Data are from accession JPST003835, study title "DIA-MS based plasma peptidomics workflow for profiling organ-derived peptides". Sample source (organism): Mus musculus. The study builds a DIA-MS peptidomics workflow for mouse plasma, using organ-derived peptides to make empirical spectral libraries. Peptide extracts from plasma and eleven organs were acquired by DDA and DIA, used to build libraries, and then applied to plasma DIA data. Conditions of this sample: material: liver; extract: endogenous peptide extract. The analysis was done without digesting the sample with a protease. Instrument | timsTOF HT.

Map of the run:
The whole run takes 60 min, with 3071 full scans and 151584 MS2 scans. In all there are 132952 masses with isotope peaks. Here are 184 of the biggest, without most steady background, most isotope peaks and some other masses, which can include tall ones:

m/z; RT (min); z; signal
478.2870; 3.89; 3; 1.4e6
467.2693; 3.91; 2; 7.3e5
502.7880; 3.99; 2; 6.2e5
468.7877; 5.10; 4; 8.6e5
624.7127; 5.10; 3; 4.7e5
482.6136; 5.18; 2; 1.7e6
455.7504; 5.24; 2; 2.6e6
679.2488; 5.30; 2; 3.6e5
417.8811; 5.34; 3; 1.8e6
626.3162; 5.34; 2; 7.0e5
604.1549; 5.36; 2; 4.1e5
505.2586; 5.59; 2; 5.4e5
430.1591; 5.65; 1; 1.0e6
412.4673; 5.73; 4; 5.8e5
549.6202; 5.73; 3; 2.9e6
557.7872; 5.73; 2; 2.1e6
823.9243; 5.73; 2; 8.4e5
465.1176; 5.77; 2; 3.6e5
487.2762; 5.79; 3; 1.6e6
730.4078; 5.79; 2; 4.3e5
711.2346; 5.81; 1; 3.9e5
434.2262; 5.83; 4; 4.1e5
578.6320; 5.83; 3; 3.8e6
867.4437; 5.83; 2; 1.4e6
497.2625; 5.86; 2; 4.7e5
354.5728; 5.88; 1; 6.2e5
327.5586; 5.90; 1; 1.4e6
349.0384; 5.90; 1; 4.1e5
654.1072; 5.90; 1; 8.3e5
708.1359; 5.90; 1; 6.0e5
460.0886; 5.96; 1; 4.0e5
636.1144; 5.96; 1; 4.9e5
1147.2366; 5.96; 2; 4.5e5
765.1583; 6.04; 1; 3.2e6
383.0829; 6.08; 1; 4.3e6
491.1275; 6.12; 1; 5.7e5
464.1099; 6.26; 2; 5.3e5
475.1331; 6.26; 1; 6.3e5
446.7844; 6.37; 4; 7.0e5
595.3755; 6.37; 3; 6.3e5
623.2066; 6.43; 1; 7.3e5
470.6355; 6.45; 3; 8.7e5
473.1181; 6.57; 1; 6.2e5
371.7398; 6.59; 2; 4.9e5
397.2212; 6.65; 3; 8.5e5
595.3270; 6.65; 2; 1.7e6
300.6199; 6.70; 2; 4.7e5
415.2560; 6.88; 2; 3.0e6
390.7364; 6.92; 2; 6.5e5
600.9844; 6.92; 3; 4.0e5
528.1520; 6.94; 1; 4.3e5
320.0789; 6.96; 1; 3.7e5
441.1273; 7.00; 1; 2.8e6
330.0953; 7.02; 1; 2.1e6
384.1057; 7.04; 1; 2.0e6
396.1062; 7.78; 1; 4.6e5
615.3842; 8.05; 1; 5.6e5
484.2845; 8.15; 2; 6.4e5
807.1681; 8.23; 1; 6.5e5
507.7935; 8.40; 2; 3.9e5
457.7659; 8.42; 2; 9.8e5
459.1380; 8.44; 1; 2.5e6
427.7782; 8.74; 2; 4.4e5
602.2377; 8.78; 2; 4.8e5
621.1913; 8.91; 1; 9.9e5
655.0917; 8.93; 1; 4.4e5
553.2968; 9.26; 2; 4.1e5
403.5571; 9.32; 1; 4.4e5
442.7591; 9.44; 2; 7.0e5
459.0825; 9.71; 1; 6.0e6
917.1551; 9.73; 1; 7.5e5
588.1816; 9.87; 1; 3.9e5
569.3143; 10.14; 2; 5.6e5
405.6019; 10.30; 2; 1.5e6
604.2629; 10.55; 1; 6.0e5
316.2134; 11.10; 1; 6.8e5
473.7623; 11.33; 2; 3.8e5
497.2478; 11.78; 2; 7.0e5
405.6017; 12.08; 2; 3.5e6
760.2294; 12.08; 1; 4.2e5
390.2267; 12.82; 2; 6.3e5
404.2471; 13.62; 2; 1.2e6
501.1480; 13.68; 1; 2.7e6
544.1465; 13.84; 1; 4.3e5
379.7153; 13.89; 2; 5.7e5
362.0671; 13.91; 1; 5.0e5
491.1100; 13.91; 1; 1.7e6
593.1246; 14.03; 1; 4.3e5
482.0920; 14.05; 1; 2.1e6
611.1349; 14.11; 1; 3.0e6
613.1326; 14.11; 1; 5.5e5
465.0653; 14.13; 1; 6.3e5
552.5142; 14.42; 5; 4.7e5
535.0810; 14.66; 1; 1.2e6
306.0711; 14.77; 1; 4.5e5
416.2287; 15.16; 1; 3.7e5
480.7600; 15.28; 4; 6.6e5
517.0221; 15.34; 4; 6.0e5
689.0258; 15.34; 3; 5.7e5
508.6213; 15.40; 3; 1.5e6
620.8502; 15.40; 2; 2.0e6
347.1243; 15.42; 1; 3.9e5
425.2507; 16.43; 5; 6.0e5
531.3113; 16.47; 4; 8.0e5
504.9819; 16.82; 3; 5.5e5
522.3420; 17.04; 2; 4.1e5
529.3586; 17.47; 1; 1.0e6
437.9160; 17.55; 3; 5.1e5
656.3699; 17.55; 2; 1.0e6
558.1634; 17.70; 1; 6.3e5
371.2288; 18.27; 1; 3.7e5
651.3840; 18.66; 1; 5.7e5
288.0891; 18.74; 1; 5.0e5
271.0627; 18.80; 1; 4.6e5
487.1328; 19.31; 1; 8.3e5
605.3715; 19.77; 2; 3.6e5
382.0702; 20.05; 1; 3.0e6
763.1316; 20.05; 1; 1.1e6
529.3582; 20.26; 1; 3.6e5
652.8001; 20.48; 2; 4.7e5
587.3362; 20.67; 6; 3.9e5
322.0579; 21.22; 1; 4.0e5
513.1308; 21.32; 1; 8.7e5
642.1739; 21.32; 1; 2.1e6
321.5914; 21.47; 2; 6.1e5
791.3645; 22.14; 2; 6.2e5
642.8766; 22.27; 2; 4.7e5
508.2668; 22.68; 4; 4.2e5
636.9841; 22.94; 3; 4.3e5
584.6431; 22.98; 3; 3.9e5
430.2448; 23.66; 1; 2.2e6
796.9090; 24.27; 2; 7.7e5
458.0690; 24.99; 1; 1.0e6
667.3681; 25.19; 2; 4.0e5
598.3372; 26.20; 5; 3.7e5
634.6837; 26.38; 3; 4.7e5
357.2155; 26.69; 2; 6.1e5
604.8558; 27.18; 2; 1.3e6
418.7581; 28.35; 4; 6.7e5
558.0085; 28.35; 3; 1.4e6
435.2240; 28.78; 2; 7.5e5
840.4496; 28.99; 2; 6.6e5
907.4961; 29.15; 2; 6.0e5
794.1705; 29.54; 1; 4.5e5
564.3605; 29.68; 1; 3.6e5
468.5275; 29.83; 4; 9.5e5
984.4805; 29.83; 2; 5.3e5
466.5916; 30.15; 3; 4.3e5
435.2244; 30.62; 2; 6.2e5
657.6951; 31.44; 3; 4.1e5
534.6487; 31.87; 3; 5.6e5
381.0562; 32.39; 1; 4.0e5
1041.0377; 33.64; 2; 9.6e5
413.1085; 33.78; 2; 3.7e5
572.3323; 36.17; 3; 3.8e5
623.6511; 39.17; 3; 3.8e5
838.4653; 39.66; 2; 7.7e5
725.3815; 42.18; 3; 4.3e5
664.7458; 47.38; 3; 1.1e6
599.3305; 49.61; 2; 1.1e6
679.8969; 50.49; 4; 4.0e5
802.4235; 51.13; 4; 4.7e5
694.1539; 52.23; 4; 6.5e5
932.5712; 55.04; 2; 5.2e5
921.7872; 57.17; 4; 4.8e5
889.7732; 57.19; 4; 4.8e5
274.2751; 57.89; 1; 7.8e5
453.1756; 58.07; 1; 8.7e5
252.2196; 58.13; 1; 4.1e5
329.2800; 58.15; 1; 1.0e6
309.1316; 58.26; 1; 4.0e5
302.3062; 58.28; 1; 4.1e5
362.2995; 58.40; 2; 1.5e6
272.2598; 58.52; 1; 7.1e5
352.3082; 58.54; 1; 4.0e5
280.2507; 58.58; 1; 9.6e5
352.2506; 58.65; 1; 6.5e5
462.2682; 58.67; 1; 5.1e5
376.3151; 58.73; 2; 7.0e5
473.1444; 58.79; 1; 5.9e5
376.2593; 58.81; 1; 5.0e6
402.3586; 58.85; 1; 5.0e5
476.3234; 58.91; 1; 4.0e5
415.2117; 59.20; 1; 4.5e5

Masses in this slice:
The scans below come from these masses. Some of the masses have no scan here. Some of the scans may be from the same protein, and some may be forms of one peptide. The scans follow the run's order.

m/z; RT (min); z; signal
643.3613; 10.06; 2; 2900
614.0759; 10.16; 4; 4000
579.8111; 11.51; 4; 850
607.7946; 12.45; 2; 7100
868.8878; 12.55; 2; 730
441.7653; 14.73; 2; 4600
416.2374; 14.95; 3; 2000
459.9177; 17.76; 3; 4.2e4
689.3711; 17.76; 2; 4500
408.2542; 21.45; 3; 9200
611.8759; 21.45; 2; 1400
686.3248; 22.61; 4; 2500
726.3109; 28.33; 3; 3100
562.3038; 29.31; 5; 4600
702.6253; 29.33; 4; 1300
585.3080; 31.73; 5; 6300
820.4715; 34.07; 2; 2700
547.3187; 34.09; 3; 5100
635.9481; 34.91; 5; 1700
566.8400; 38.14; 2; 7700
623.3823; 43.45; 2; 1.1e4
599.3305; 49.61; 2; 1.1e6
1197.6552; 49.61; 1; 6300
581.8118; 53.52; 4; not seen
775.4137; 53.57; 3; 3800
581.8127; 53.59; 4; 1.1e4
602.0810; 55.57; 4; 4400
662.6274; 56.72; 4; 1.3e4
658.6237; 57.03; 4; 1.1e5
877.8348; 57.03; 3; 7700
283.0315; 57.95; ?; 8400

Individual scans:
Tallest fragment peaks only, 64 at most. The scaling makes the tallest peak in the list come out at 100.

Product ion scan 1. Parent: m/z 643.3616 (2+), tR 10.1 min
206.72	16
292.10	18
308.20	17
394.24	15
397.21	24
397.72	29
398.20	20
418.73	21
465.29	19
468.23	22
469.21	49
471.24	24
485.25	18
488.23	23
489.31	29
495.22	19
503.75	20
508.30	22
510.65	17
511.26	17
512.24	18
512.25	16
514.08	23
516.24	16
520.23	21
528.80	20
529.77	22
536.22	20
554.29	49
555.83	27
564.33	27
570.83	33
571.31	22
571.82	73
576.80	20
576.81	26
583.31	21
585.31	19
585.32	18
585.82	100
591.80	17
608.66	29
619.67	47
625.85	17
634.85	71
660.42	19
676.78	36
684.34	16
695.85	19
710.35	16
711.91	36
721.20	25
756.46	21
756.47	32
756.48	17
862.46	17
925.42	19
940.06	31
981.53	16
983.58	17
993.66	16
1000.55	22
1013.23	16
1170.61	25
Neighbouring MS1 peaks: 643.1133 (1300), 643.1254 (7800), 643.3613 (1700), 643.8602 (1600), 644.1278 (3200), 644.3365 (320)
Marked peaks: y4 (489.31), y7 +PGL (756.46), y10^2 +KEN (564.33), b7 (684.34), y9-18 (981.53), b4-18 (398.20), b5-18 (512.24), precursor-17^2 (634.85)
Sequences that fit:
#1 GTKENPGLKTIQ [90%]
Source protein: Peroxisomal sarcosine oxidase (Pipox, Q9D826)

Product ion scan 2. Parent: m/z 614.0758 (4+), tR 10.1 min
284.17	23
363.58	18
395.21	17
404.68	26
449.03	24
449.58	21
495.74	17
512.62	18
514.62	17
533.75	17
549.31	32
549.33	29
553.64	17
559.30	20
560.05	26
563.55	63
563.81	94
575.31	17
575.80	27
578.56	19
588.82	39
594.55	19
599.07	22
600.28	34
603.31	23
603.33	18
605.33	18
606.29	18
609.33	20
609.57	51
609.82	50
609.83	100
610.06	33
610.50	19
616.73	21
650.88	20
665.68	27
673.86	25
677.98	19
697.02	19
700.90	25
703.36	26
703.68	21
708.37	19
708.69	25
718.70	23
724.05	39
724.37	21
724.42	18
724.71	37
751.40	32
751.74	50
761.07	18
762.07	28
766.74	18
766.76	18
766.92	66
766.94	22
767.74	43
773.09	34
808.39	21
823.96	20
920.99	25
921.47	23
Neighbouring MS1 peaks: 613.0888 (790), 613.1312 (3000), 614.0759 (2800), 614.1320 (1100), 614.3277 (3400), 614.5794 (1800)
Marked peaks: y2 +KH (284.17), y5 +NSD (600.28), y10^2 (609.82), y11^2 +K (673.86), y11^3 (449.58), y13^2 +SV (766.92), y14^3 +L (549.31), y17^3 +SFD (665.68), y18^3 +Q (708.37), y19^4 +K (563.55), b7 (808.39), b8 +L (921.47), b19^3 (724.05), b20^3 +K (766.74), b9-18^2 (495.74), b11-18^2 (609.33), b11-17^2 (609.83), precursor-18^4 (609.57), y19^4 13C (563.81)
Sequences that fit:
#1 TTKQSFDLSVKAQYKKNSDKH [90%]
Source protein: Apolipoprotein B-100 (Apob, E9Q414)

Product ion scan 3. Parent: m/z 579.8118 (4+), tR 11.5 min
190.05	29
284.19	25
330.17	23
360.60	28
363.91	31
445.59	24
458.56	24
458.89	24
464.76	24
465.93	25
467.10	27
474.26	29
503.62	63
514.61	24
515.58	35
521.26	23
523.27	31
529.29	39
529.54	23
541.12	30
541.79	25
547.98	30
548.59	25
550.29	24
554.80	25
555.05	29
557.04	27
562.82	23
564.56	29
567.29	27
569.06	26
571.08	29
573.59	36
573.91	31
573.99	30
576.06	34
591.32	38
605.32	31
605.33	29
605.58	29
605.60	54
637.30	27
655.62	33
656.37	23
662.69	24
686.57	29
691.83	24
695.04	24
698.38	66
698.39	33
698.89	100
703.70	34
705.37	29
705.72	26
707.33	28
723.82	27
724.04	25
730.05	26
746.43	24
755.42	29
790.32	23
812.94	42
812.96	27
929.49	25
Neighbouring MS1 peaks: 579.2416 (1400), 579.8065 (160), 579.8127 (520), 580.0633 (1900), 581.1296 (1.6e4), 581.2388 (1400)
Relative to scan 2, the neutral mass is about 137.06 Da lighter. Shared peaks include that scan's b19^3. Shifted by that mass, divided by the ion's charge: scan 2's y11^2 to 605.33 (y10^2 here), y13^2 to 698.38 (y12^2 here), y14^3 to 503.62 (y13^3 here), y18^3 to 662.69 (y17^3 here), y19^4 to 529.29 (y18^4 here).
Marked peaks: y5 (591.32), y10^2 (605.33), y12^2 +SV (698.38), y12^3 (465.93), y13^3 +L (503.62), y16^2 +SFD (929.49), y17^3 +Q (662.69), y18^3 +K (705.37), y18^4 (529.29), b19^3 (724.04), y13-17^2 (746.43)
Sequences that fit:
#1 TTKQSFDLSVKAQYKKNSDK [90%]
Source protein: Apolipoprotein B-100 (Apob, E9Q414)

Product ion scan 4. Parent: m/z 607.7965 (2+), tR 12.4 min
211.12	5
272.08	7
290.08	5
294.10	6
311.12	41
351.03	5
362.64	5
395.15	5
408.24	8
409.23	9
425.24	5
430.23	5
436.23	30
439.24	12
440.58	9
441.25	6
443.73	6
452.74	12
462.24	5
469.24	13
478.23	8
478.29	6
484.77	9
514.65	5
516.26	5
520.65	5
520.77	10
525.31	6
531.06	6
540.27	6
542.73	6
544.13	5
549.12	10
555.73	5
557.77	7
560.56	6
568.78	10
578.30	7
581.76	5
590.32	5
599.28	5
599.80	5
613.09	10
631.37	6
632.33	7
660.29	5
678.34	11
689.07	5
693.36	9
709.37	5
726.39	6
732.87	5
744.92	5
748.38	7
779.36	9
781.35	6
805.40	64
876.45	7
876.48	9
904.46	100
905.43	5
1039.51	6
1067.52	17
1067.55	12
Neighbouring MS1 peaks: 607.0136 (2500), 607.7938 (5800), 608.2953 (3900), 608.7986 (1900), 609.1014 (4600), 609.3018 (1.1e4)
Marked peaks: y2 +YE (311.12), y8 (779.36), b4 (436.23), b6 +PG (590.32), b8 +SA (748.38), b9 +G (805.40), b10 +V (904.46), b10^2 (452.74), b11 +Y (1067.52), b5-17 (516.26), b10-18^2 (443.73), a4 (408.24), a10 (876.48), precursor-17^2 (599.28), PGSAGV internal (469.24)
Sequences that fit:
#1 GIQHPGSAGVYE [99%]
Source protein: Protein ERGIC-53 (Lman1, Q9D0F3)

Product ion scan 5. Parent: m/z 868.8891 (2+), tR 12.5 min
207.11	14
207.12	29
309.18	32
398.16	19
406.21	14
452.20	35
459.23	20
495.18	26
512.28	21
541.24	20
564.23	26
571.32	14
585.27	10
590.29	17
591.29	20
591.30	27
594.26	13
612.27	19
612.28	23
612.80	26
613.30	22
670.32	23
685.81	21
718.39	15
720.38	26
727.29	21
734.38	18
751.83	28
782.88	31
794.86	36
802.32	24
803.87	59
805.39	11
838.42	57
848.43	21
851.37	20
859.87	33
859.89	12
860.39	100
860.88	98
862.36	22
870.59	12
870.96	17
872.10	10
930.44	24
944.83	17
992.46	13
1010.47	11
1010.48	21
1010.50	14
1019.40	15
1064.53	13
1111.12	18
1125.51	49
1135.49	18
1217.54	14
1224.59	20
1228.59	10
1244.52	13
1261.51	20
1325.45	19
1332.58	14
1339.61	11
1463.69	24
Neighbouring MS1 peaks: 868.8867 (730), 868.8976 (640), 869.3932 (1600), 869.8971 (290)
Marked peaks: y6 (590.29), y7 +K (718.39), y9 +YE (1010.48), y10 +D (1125.51), y11 +V (1224.59), y11^2 (612.80), y12 +D (1339.61), y12^2 (670.32), y13^2 +Y (751.83), b3 +AYY (398.16), b5 +DV (612.27), b6 +D (727.29), b8 +YE (1019.40), b11 +KNA (1332.58), y9-18 (992.46), b4-18 (495.18), b5-18 (594.26), b10-17 (1244.52), a2 (207.11), precursor-18^2 (859.89), precursor-17^2 (860.39)
Sequences that fit:
#1 AYYDVDYEKNAKGSN [99%]
Source protein: Protein disulfide-isomerase A3 (Pdia3, P27773)

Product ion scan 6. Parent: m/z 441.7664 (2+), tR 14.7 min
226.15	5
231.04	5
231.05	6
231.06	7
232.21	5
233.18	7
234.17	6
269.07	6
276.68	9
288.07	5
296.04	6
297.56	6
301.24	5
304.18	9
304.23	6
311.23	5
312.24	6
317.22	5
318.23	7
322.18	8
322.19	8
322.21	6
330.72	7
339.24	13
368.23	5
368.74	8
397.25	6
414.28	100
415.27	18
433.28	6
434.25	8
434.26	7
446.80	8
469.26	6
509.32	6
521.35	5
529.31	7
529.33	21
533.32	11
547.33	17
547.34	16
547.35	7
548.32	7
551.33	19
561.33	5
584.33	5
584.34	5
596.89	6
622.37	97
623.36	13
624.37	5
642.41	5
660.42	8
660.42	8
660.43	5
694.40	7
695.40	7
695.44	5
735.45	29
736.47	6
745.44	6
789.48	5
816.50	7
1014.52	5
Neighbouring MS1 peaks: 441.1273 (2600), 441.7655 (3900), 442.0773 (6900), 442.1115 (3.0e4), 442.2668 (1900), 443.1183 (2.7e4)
Marked peaks: y3 +KLG (317.22), y4 +P (414.28), y5 +H (551.33), y6 +A (622.37), y7 +I (735.45), y7^2 (368.23), b4 (469.26), b6 +PK (694.40), y4-17 (397.25), b7-18 (789.48), PK internal (226.15), IAH internal (322.19), PKL internal (339.24), AHPK internal (434.25)
Sequences that fit:
#1 FIAHPKLG [99%]
Source protein: Large ribosomal subunit protein eL29 (Rpl29, P47915)

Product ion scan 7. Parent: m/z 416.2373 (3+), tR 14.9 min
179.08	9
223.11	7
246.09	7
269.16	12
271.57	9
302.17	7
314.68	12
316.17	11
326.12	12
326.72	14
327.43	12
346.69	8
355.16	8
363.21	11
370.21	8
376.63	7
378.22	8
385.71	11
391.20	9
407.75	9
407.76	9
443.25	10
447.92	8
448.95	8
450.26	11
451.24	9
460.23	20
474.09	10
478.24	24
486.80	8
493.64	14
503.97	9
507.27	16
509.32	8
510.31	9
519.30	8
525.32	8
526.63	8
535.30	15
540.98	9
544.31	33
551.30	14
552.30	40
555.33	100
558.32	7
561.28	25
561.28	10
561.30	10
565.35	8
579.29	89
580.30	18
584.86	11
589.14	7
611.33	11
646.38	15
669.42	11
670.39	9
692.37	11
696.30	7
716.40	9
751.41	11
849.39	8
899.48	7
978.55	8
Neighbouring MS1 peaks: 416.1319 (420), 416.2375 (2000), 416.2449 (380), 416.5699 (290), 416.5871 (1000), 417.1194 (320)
Marked peaks: y2 +HL (269.16), y5 +SKA (555.33), b3 +SRF (391.20), b4 +S (478.24), b5 +T (579.29), b6 +L (692.37), b6^2 (346.69), b9 +SKA (978.55), b4-18 (460.23), b5-18 (561.28), a3 (363.21), a5 (551.30), STL internal (302.17)
Sequences that fit:
#1 SRFSTLSKAHL [99%]
Source protein: Peroxisomal sarcosine oxidase (Pipox, Q9D826)

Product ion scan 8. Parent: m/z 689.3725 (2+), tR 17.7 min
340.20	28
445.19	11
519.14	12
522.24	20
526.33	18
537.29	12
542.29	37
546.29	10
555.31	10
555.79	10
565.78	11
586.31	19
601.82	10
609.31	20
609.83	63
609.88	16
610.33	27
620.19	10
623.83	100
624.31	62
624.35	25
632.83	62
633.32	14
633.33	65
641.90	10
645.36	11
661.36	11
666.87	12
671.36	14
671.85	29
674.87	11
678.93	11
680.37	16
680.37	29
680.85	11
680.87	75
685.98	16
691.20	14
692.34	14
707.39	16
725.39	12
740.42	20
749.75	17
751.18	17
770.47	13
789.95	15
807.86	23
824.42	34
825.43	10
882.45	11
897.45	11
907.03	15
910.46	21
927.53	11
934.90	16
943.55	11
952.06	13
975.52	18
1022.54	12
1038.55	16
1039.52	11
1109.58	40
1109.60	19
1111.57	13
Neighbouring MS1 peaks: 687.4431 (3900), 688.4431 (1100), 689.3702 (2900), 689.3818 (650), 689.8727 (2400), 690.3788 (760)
Marked peaks: y3 +AHL (340.20), b4 (522.24), b8 (910.46), b9 +K (1038.55), b10 +A (1109.58), b11^2 +H (623.83), b10-18^2 (546.29), a8 (882.45), precursor-18^2 (680.37), precursor-17^2 (680.85)
Sequences that fit:
#1 MSRFSTLSKAHL [90%]
Source protein: Peroxisomal sarcosine oxidase (Pipox, Q9D826)

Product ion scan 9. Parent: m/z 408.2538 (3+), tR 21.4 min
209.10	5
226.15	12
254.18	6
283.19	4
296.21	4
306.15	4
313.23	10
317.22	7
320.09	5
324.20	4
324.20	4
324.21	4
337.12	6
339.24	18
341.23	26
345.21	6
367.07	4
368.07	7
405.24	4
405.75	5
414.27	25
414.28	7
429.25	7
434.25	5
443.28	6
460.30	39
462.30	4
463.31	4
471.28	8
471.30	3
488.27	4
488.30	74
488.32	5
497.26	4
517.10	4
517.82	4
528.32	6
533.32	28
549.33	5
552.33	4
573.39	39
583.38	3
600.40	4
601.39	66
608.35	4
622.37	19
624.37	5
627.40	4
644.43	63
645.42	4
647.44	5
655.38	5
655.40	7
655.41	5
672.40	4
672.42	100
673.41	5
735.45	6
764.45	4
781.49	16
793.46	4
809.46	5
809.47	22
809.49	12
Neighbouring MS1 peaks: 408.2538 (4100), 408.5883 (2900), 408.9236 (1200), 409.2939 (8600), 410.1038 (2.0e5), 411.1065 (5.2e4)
Relative to scan 6, this peptide measures about 340.22 Da heavier. Shared peaks include scan 6's y3, y4, y6 and y7. Shifted by that mass: scan 6's b4 to 809.47 (b7 here).
Marked peaks: y3 +KLG (317.22), y4 +P (414.27), y6 +AH (622.37), y7 +I (735.45), b3 +RLA (341.23), b4 +F (488.30), b5 +I (601.39), b6 +A (672.42), b7 +H (809.47), b7^2 (405.24), b9^2 +PK (517.82), b3-17 (324.20), b4-17 (471.28), b5-18 (583.38), b6-17 (655.40), a3 (313.23), a4 (460.30), a5 (573.39), a6 (644.43), a7 (781.49), AH internal (209.10), PK internal (226.15), AHP internal (306.15), PKL internal (339.24), AHPK internal (434.25)
Sequences that fit:
#1 RLAFIAHPKLG [99%]
Source protein: Large ribosomal subunit protein eL29 (Rpl29, P47915)

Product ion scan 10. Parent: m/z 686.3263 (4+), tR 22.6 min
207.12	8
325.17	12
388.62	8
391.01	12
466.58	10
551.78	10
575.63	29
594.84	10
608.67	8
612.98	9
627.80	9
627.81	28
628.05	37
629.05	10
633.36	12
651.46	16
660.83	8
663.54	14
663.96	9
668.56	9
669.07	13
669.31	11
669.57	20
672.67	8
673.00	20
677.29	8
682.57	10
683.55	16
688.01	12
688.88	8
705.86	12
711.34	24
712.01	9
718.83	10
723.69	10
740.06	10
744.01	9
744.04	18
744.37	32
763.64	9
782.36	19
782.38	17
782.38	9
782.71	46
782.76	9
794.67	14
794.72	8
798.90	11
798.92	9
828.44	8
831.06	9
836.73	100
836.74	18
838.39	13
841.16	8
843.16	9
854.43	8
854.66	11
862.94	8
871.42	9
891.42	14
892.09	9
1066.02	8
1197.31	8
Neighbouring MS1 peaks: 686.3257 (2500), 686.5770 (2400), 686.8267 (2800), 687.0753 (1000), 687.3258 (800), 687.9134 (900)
Marked peaks: y11^2 (705.86), y16^3 (672.67), y17^2 +D (1066.02), y18^3 +V (744.04), y19^3 +D (782.38), y20^3 +Y (836.73), y21^4 +Y (668.56), y19^3 13C (782.71)
Sequences that fit:
#1 AYYDVDYEKNAKGSNYWRNRVM [90%]
Source protein: Protein disulfide-isomerase A3 (Pdia3, P27773)

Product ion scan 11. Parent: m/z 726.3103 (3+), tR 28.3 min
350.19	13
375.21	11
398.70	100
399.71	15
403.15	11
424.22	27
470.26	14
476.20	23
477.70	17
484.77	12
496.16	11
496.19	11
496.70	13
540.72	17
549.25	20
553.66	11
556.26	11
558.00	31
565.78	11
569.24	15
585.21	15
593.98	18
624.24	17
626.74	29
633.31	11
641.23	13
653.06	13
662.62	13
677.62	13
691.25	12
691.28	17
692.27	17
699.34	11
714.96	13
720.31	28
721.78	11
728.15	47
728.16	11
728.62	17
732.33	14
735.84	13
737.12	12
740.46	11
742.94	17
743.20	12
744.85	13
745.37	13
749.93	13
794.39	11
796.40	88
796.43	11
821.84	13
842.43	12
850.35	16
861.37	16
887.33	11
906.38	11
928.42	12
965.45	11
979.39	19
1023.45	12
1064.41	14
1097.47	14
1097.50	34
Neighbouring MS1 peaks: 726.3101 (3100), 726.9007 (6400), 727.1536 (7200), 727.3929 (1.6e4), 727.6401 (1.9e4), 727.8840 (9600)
Marked peaks: b6 (699.34), b7 +P (796.40), b7^2 (398.70), precursor-18^3 (720.31)
Sequences that fit:
#1 DPDDKKPEDWEDSEFIPD [35%]
#2 FFAGTETASHWSGYMEGAVE [25%]
Another sequence also explains some of the peaks.
Source protein: Calreticulin (Calr4, G5CPP0), if the peptide is right

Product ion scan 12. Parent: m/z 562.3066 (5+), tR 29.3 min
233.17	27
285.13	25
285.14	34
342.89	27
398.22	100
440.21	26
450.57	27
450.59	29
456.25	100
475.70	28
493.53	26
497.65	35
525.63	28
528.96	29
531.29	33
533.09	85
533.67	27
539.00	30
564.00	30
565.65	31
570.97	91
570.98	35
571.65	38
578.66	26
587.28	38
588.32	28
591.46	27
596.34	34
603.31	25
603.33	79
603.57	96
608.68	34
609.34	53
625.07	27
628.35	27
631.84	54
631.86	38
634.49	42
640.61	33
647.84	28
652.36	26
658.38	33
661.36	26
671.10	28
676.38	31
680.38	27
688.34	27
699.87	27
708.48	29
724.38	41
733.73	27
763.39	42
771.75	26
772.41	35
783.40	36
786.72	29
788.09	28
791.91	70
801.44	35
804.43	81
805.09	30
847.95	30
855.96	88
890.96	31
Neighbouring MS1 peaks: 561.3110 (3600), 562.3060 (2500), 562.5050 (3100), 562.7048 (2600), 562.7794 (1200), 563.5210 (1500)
Marked peaks: y4 (531.29), y6 +TM (763.39), y11^3 (456.25), y13^2 +TD (791.91), y14^2 +K (855.96), y14^3 (570.97), y15^3 +L (608.68), y19^3 (771.75), b2 +FH (285.14), b3 +I (398.22), y13-17^2 (783.40)
Sequences that fit:
#1 FHIPDNLFLKTDGRVKYTMNRNK [90%]
Source protein: Apolipoprotein B-100 (Apob, E9Q414)

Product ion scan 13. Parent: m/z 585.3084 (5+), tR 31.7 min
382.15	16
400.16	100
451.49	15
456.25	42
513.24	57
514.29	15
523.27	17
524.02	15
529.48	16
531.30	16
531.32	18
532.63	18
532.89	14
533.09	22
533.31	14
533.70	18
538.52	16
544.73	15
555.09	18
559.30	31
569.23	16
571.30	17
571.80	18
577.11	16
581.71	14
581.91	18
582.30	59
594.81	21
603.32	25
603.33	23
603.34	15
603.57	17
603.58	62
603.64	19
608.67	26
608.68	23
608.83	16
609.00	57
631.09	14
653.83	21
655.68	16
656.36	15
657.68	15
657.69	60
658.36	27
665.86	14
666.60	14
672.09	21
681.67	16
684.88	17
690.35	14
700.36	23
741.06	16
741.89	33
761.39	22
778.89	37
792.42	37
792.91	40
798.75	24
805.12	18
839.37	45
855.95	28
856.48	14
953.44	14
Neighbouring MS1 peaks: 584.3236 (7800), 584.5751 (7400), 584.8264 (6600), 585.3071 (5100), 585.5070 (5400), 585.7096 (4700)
Compared with scan 12, this peptide measures about 115.01 Da heavier. Recurring here: that scan's y4, y11^3, y14^2 and y15^3. Shifted by that mass: scan 12's b3 to 513.24 (b4 here).
Marked peaks: y4 (531.30), y11^3 (456.25), y14^2 +KTD (855.95), y15^3 +L (608.67), y16^3 +F (657.69), y22^5 (532.89), b3 +DFH (400.16), b4 +I (513.24), b7 +PDN (839.37), b13^2 (778.89), b3-18 (382.15), precursor-17^5 (581.91), PDNLFL internal (700.36), y22^5 13C (533.09), y15^3 13C (609.00)
Sequences that fit:
#1 DFHIPDNLFLKTDGRVKYTMNRNK [90%]
Source protein: Apolipoprotein B-100 (Apob, E9Q414)

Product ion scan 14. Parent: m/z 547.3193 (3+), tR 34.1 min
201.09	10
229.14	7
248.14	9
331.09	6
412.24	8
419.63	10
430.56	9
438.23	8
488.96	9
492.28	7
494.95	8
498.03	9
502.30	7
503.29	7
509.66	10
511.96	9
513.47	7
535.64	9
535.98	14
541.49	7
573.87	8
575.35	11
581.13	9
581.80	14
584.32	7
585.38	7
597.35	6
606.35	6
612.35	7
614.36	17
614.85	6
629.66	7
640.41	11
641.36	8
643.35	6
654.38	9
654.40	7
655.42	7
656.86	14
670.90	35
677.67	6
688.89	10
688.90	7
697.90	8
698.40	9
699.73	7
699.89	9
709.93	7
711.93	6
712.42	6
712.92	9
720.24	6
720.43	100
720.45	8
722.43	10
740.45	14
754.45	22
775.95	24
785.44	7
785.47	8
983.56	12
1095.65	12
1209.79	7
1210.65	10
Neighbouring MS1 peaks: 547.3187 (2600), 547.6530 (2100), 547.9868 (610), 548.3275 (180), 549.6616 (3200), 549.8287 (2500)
Marked peaks: y10^2 (614.36), y11^2 +I (670.90), y12^2 +V (720.43), b2 +AE (201.09), b11^2 (641.36), b12^2 +L (697.90), b13^2 +L (754.45), y8-17 (983.56), y8-17^2 (492.28), y9-18 (1095.65), y12-17^2 (711.93), y13-18^2 (775.95), b12-18^2 (688.90), b12^2 13C (698.40)
Sequences that fit:
#1 AEVINIIKREDLLN [90%]
Source protein: 4-aminobutyrate aminotransferase, mitochondrial (Abat, P61922)

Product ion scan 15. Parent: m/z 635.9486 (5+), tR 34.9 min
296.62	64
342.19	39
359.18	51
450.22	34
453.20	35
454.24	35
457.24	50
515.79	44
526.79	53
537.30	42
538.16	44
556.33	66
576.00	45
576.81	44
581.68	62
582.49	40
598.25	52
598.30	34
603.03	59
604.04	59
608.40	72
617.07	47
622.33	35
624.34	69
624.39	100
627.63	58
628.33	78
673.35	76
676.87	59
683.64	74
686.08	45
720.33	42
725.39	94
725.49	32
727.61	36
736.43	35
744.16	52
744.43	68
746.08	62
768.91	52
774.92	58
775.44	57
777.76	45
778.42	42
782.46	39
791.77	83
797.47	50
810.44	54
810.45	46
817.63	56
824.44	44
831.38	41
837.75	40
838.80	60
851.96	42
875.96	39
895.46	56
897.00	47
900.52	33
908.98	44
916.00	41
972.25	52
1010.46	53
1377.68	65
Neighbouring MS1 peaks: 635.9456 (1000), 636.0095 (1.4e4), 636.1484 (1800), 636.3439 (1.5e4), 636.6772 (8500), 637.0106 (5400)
Marked peaks: nothing assigned
Sequences that fit: no peptide assigned

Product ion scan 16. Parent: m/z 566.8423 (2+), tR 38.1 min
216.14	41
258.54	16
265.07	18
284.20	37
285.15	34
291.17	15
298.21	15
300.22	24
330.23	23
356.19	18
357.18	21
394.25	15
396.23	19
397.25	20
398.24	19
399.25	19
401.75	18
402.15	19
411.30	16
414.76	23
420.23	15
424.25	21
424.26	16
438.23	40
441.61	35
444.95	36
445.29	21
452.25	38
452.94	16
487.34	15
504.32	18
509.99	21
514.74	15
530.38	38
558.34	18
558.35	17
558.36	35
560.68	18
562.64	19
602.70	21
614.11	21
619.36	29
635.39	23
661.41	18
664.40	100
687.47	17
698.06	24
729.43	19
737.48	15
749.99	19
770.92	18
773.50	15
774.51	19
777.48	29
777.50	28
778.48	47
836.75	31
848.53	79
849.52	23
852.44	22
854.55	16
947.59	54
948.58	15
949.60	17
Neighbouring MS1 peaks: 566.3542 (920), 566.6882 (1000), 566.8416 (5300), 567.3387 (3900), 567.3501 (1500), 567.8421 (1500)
Marked peaks: y3 +KSG (291.17), y4 +F (438.23), y6 +LL (664.40), y7 +I (777.48), y8 +A (848.53), y9 +V (947.59), b3 +GQV (285.15), b4 +A (356.19), y4-18 (420.23), b5-17 (452.25), precursor-17^2 (558.34), VAI internal (284.20), AIL internal (298.21), AILL internal (411.30)
Sequences that fit:
#1 GQVAILLFKSG [99%]
Source protein: Dynein light chain 1, cytoplasmic (Dynll1, P63168) (or a close relative)

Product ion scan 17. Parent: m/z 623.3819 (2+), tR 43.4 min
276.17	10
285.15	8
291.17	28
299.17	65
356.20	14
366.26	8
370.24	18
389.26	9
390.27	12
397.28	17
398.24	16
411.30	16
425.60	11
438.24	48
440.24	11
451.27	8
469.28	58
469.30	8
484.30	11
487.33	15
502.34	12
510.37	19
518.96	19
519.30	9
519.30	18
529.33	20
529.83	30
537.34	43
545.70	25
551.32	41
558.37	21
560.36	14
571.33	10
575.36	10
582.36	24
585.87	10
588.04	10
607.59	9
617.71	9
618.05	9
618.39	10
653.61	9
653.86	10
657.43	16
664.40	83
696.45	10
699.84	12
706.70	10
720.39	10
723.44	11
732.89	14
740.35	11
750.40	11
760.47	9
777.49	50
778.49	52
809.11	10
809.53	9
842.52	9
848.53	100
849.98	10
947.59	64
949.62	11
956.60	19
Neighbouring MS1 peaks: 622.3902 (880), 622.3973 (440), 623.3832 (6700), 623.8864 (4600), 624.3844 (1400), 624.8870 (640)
Relative to scan 16, the neutral mass is about 113.08 Da heavier. The peaks in common include scan 16's y3, y4, y6, y7, y8 and y9. Shifted by that mass: that scan's b3 to 398.24 (b4 here), b4 to 469.28 (b5 here).
Marked peaks: y3 +KSG (291.17), y4 +F (438.24), y5 +L (551.32), y6 +L (664.40), y7 +I (777.49), y8 +A (848.53), y9 +V (947.59), b3 +LGQ (299.17), b4 +V (398.24), b5 +A (469.28), b6 +I (582.36), b11^2 (585.87), y7-17 (760.47), y10-18^2 (529.33), y10-17^2 (529.83), b5-18 (451.27), a4 (370.24), FK internal (276.17), GQV internal (285.15), GQVA internal (356.20), LFK internal (389.26), VAIL internal (397.28), AILL internal (411.30), ILLF internal (487.33), LLFK internal (502.34)
Sequences that fit:
#1 LGQVAILLFKSG [99%]
Source protein: Dynein light chain 1, cytoplasmic (Dynll1, P63168) (or a close relative)

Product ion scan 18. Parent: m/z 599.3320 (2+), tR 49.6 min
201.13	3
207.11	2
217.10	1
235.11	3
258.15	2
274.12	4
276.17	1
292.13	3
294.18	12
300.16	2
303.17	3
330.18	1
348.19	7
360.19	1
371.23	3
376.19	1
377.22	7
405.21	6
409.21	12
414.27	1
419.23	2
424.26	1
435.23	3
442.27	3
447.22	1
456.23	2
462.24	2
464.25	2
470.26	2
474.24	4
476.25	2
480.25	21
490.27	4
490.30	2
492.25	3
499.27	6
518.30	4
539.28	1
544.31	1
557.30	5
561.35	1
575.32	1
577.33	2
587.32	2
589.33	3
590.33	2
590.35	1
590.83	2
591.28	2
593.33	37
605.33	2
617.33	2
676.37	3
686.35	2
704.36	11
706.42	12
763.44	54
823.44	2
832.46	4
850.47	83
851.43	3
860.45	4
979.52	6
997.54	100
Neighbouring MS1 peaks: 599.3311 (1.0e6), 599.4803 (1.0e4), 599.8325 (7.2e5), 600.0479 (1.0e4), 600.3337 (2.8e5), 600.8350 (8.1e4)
Marked peaks: y2 +FK (294.18), y3 +D (409.21), y4 +A (480.25), y5 +L (593.33), y6 +I (706.42), y7 +G (763.44), y8 +S (850.47), y9 +F (997.54), y9^2 (499.27), b2 +SI (201.13), b3 +F (348.19), b4 +S (435.23), b5 +G (492.25), b6 +I (605.33), y2-18 (276.17), y4-18 (462.24), y5-18 (575.32), y8-18 (832.46), y9-18 (979.52), y9-18^2 (490.27), b3-18 (330.18), b5-18 (474.24), b6-18 (587.32), a5 (464.25), precursor-18^2 (590.33), FS-28 internal (207.11), FS internal (235.11), SGI internal (258.15), FSG-18 internal (274.12), FSG internal (292.13), LAD internal (300.16), SGIL internal (371.23), IFSG internal (405.21), LADF internal (447.22), precursor-18^2 13C (590.83)
Sequences that fit:
#1 SIFSGILADFK [99%]
Source protein: 4-aminobutyrate aminotransferase, mitochondrial (Abat, P61922)

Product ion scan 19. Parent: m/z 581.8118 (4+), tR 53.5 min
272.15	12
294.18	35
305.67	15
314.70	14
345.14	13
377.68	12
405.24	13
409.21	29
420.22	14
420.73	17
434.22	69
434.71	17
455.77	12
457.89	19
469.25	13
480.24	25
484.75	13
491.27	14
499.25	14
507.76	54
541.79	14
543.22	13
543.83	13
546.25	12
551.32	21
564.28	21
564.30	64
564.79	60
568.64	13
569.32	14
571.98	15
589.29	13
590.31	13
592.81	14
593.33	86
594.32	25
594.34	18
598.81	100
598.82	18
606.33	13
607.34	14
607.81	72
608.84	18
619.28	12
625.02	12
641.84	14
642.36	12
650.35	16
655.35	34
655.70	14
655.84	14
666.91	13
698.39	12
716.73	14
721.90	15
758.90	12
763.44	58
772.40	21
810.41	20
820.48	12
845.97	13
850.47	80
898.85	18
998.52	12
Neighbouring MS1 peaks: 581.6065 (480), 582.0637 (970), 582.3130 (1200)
Relative to scan 18, the neutral mass is about 1126.57 Da heavier. The peaks in common include that scan's y2, y3, y4, y5, y7 and y8.
Marked peaks: y2 +FK (294.18), y3 +D (409.21), y4 +A (480.24), y5 +L (593.33), y7 +GI (763.44), y8 +S (850.47), b4 (546.25), b6^2 +AH (377.68), b7^2 +L (434.22), b8^2 +F (507.76), b9^2 +L (564.30), b10^2 +S (607.81), y15-17^2 (845.97), b8-17^2 (499.25), b10-18^2 (598.81), b11-18^2 (655.35), b11-17^2 (655.84), b13-18^2 (772.40)
Sequences that fit:
#1 RDHHAHLFLSIFSGILADFK [99%]
Source protein: 4-aminobutyrate aminotransferase, mitochondrial (Abat, P61922)

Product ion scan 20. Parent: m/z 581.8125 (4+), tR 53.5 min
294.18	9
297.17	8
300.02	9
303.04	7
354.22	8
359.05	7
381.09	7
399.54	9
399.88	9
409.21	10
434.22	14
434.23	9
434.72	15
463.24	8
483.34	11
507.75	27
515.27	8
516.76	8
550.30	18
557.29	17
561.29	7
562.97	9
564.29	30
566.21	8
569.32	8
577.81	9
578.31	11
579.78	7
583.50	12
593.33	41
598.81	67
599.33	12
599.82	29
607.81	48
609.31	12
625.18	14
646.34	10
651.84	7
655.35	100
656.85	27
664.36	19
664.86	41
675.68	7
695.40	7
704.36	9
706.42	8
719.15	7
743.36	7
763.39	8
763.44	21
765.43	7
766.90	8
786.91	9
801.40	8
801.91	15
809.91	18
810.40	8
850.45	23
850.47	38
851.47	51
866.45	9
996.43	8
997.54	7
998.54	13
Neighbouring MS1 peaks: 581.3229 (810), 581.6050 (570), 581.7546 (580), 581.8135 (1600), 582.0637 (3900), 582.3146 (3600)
The same precursor as scan 19 and at about the same time. Recurring here: scan 19's b8^2, b9^2, b10^2, y2, y3, y5, y7 and y8.
Marked peaks: y2 +FK (294.18), y3 +D (409.21), y5 +LA (593.33), y5^2 (297.17), y6 +I (706.42), y7 +G (763.44), y8 +S (850.47), y9 +F (997.54), y11^2 +SI (599.33), b7^2 (434.22), b8^2 +F (507.75), b9^2 +L (564.29), b10^2 +S (607.81), b11^2 +I (664.36), b14^2 +FSG (809.91), b15^2 +I (866.45), b10-18^2 (598.81), b11-18^2 (655.35), b14-17^2 (801.40), b7^2 13C (434.72), b14-17^2 13C (801.91)
Sequences that fit:
#1 RDHHAHLFLSIFSGILADFK [99%]
Source protein: 4-aminobutyrate aminotransferase, mitochondrial (Abat, P61922)

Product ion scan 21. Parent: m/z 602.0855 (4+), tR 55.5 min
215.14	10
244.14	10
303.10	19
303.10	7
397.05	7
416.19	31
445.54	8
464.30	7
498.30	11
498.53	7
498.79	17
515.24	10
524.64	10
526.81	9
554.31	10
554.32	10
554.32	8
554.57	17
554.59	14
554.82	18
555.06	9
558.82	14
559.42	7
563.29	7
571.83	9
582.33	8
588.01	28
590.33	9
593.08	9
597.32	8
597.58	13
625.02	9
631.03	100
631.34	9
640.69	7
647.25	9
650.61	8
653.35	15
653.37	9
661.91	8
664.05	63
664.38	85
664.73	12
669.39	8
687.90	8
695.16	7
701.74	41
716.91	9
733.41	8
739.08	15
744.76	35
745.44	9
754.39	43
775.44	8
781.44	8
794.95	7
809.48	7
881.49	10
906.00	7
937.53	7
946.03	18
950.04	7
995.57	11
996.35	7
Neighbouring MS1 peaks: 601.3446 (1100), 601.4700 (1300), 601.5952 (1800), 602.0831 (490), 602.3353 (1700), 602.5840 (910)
Marked peaks: y7 (653.35), y8 +T (754.39), y15^2 (775.44), y17^3 +VL (588.01), y18^2 +E (946.03), y18^3 (631.03), y19^2 +V (995.57), y19^3 (664.05), y20^3 +L (701.74), y21^3 +E (744.76), y21^4 (558.82), b2 +(+42.01)-ME (303.10), b3 +L (416.19), y18-17^2 (937.53), b10-18^2 (590.33), precursor-18^4 (597.58)
Sequences that fit:
#1 (+42.01)-MELVEVLKRGVQQVTGHGGLRG [90%]
Source protein: NADH dehydrogenase [ubiquinone] 1 alpha subcomplex subunit 12 (Ndufa12, Q7TMF3)

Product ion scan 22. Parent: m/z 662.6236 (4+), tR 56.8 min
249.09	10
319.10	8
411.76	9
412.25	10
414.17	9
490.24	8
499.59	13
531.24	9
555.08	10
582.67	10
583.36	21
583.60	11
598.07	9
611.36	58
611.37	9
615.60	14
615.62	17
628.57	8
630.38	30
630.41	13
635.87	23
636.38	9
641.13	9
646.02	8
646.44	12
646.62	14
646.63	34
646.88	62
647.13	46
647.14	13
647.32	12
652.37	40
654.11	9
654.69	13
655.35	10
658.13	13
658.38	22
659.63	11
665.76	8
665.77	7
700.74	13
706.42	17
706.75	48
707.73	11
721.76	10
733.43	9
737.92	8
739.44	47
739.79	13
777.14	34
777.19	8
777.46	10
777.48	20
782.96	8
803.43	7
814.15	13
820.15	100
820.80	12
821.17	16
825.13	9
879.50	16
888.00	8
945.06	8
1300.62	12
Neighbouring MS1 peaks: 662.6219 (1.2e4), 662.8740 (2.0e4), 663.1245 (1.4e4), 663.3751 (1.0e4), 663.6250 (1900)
Marked peaks: y8^2 (411.76), y9 +G (879.50), y18^2 (945.06), y18^3 (630.38), y20^3 +EV (706.42), y21^3 +V (739.44), y22^3 +L (777.14), y23^3 +E (820.15), b2 +(+42.01)-M(+15.99)E (319.10), b4 +LV (531.24), y15-17^2 (737.92), b3-18 (414.17), precursor-64^4 (646.63), precursor-18^4 (658.13), precursor-17^4 (658.38), precursor-64^4 13C (646.88), precursor-64^4 13C2 (647.13)
Sequences that fit:
#1 (+42.01)-M(+15.99)ELVEVLKRGVQQVTGHGGLRGLL [90%]
Source protein: NADH dehydrogenase [ubiquinone] 1 alpha subcomplex subunit 12 (Ndufa12, Q7TMF3)

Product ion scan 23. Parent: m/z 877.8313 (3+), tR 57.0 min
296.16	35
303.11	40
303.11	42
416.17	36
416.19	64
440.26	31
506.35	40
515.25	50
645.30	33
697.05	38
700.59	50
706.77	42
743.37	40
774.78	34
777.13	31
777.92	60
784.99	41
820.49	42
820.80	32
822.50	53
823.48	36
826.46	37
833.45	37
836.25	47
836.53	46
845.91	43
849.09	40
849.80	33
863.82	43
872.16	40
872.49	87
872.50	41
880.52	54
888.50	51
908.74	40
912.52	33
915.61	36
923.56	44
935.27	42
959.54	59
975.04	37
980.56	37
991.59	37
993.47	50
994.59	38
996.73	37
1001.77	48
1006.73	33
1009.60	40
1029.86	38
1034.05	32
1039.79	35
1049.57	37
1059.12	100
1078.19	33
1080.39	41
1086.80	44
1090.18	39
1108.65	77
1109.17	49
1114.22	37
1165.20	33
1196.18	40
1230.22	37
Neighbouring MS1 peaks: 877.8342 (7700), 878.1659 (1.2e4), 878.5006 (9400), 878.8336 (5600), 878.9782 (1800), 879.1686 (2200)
Compared with scan 22, the neutral mass is about 15.99 Da lighter. Recurring here: that scan's y22^3. Shifted by that mass: scan 22's b2 to 303.11, b4 to 515.25.
Marked peaks: y8 (822.50), y9^2 +G (440.26), y10 +T (980.56), y19^2 (994.59), y20^2 +E (1059.12), y21^2 +V (1108.65), y22^2 +L (1165.20), y22^3 (777.13), b2 +(+42.01)-ME (303.11), b3 +L (416.19), b4 +V (515.25), b6 +EV (743.37), b14^2 (826.46), precursor-17^3 (872.16), precursor-17^3 13C (872.49)
Sequences that fit:
#1 (+42.01)-MELVEVLKRGVQQVTGHGGLRGLL [90%]
Source protein: NADH dehydrogenase [ubiquinone] 1 alpha subcomplex subunit 12 (Ndufa12, Q7TMF3)

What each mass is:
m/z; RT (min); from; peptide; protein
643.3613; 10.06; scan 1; GTKENPGLKTIQ; Pipox
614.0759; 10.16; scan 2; TTKQSFDLSVKAQYKKNSDKH; Apob
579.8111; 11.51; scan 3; TTKQSFDLSVKAQYKKNSDK; Apob
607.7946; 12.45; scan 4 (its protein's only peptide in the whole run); GIQHPGSAGVYE; Lman1 (rests on one peptide)
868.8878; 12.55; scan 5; AYYDVDYEKNAKGSN; Pdia3
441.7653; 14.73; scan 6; FIAHPKLG; Rpl29
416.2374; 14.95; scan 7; SRFSTLSKAHL; Pipox
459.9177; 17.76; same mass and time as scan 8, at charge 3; MSRFSTLSKAHL; Pipox
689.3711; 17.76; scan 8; MSRFSTLSKAHL; Pipox
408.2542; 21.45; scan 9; RLAFIAHPKLG; Rpl29
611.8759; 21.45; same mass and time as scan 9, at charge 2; RLAFIAHPKLG; Rpl29
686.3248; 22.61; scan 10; AYYDVDYEKNAKGSNYWRNRVM; Pdia3
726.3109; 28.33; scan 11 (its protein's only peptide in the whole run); DPDDKKPEDWEDSEFIPD (only a guess); Calr4, if the peptide is right (rests on one peptide)
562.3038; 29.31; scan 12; FHIPDNLFLKTDGRVKYTMNRNK; Apob
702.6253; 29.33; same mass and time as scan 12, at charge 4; FHIPDNLFLKTDGRVKYTMNRNK; Apob
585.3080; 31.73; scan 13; DFHIPDNLFLKTDGRVKYTMNRNK; Apob
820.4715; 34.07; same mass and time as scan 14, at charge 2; AEVINIIKREDLLN; Abat
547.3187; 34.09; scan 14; AEVINIIKREDLLN; Abat
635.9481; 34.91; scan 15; unknown; -
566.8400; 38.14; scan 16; GQVAILLFKSG; Dynll1 (or a close relative)
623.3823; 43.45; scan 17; LGQVAILLFKSG; Dynll1 (or a close relative)
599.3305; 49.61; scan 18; SIFSGILADFK; Abat
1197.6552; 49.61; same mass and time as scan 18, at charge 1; SIFSGILADFK; Abat
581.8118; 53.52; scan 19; RDHHAHLFLSIFSGILADFK; Abat
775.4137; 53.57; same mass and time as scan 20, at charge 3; RDHHAHLFLSIFSGILADFK; Abat
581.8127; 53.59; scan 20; RDHHAHLFLSIFSGILADFK; Abat
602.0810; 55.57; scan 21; (+42.01)-MELVEVLKRGVQQVTGHGGLRG; Ndufa12
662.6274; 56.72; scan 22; (+42.01)-M(+15.99)ELVEVLKRGVQQVTGHGGLRGLL; Ndufa12
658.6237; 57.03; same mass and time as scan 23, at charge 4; (+42.01)-MELVEVLKRGVQQVTGHGGLRGLL; Ndufa12
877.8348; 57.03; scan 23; (+42.01)-MELVEVLKRGVQQVTGHGGLRGLL; Ndufa12
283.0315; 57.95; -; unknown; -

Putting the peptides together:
- Scans 1, 7 and 8: 3 peptides of Peroxisomal sarcosine oxidase (Pipox, Q9D826). These scans cover residues 96-107 and 379-390 of its 390 residues.
- Scans 2, 3, 12 and 13: 4 peptides of Apolipoprotein B-100 (Apob, E9Q414). These scans cover residues 1270-1293 and 3158-3178 of its 4505 residues.
- Scans 5 and 10: 2 peptides of Protein disulfide-isomerase A3 (Pdia3, P27773). These scans cover residues 263-284 of its 505 residues.
- Scans 6 and 9: 2 peptides of Large ribosomal subunit protein eL29 (Rpl29, P47915). These scans cover residues 93-103 of its 160 residues.
- Scans 14, 18, 19 and 20: 3 peptides of 4-aminobutyrate aminotransferase, mitochondrial (Abat, P61922). These scans cover residues 393-406 and 481-500 of its 500 residues.
- Scans 16 and 17: 2 peptides of Dynein light chain 1, cytoplasmic (Dynll1, P63168). These scans cover residues 78-89 of its 89 residues. Each could also come from a close relative.
- Scans 21, 22 and 23: 2 peptides of NADH dehydrogenase [ubiquinone] 1 alpha subcomplex subunit 12 (Ndufa12, Q7TMF3). These scans cover residues 1-24 of its 145 residues.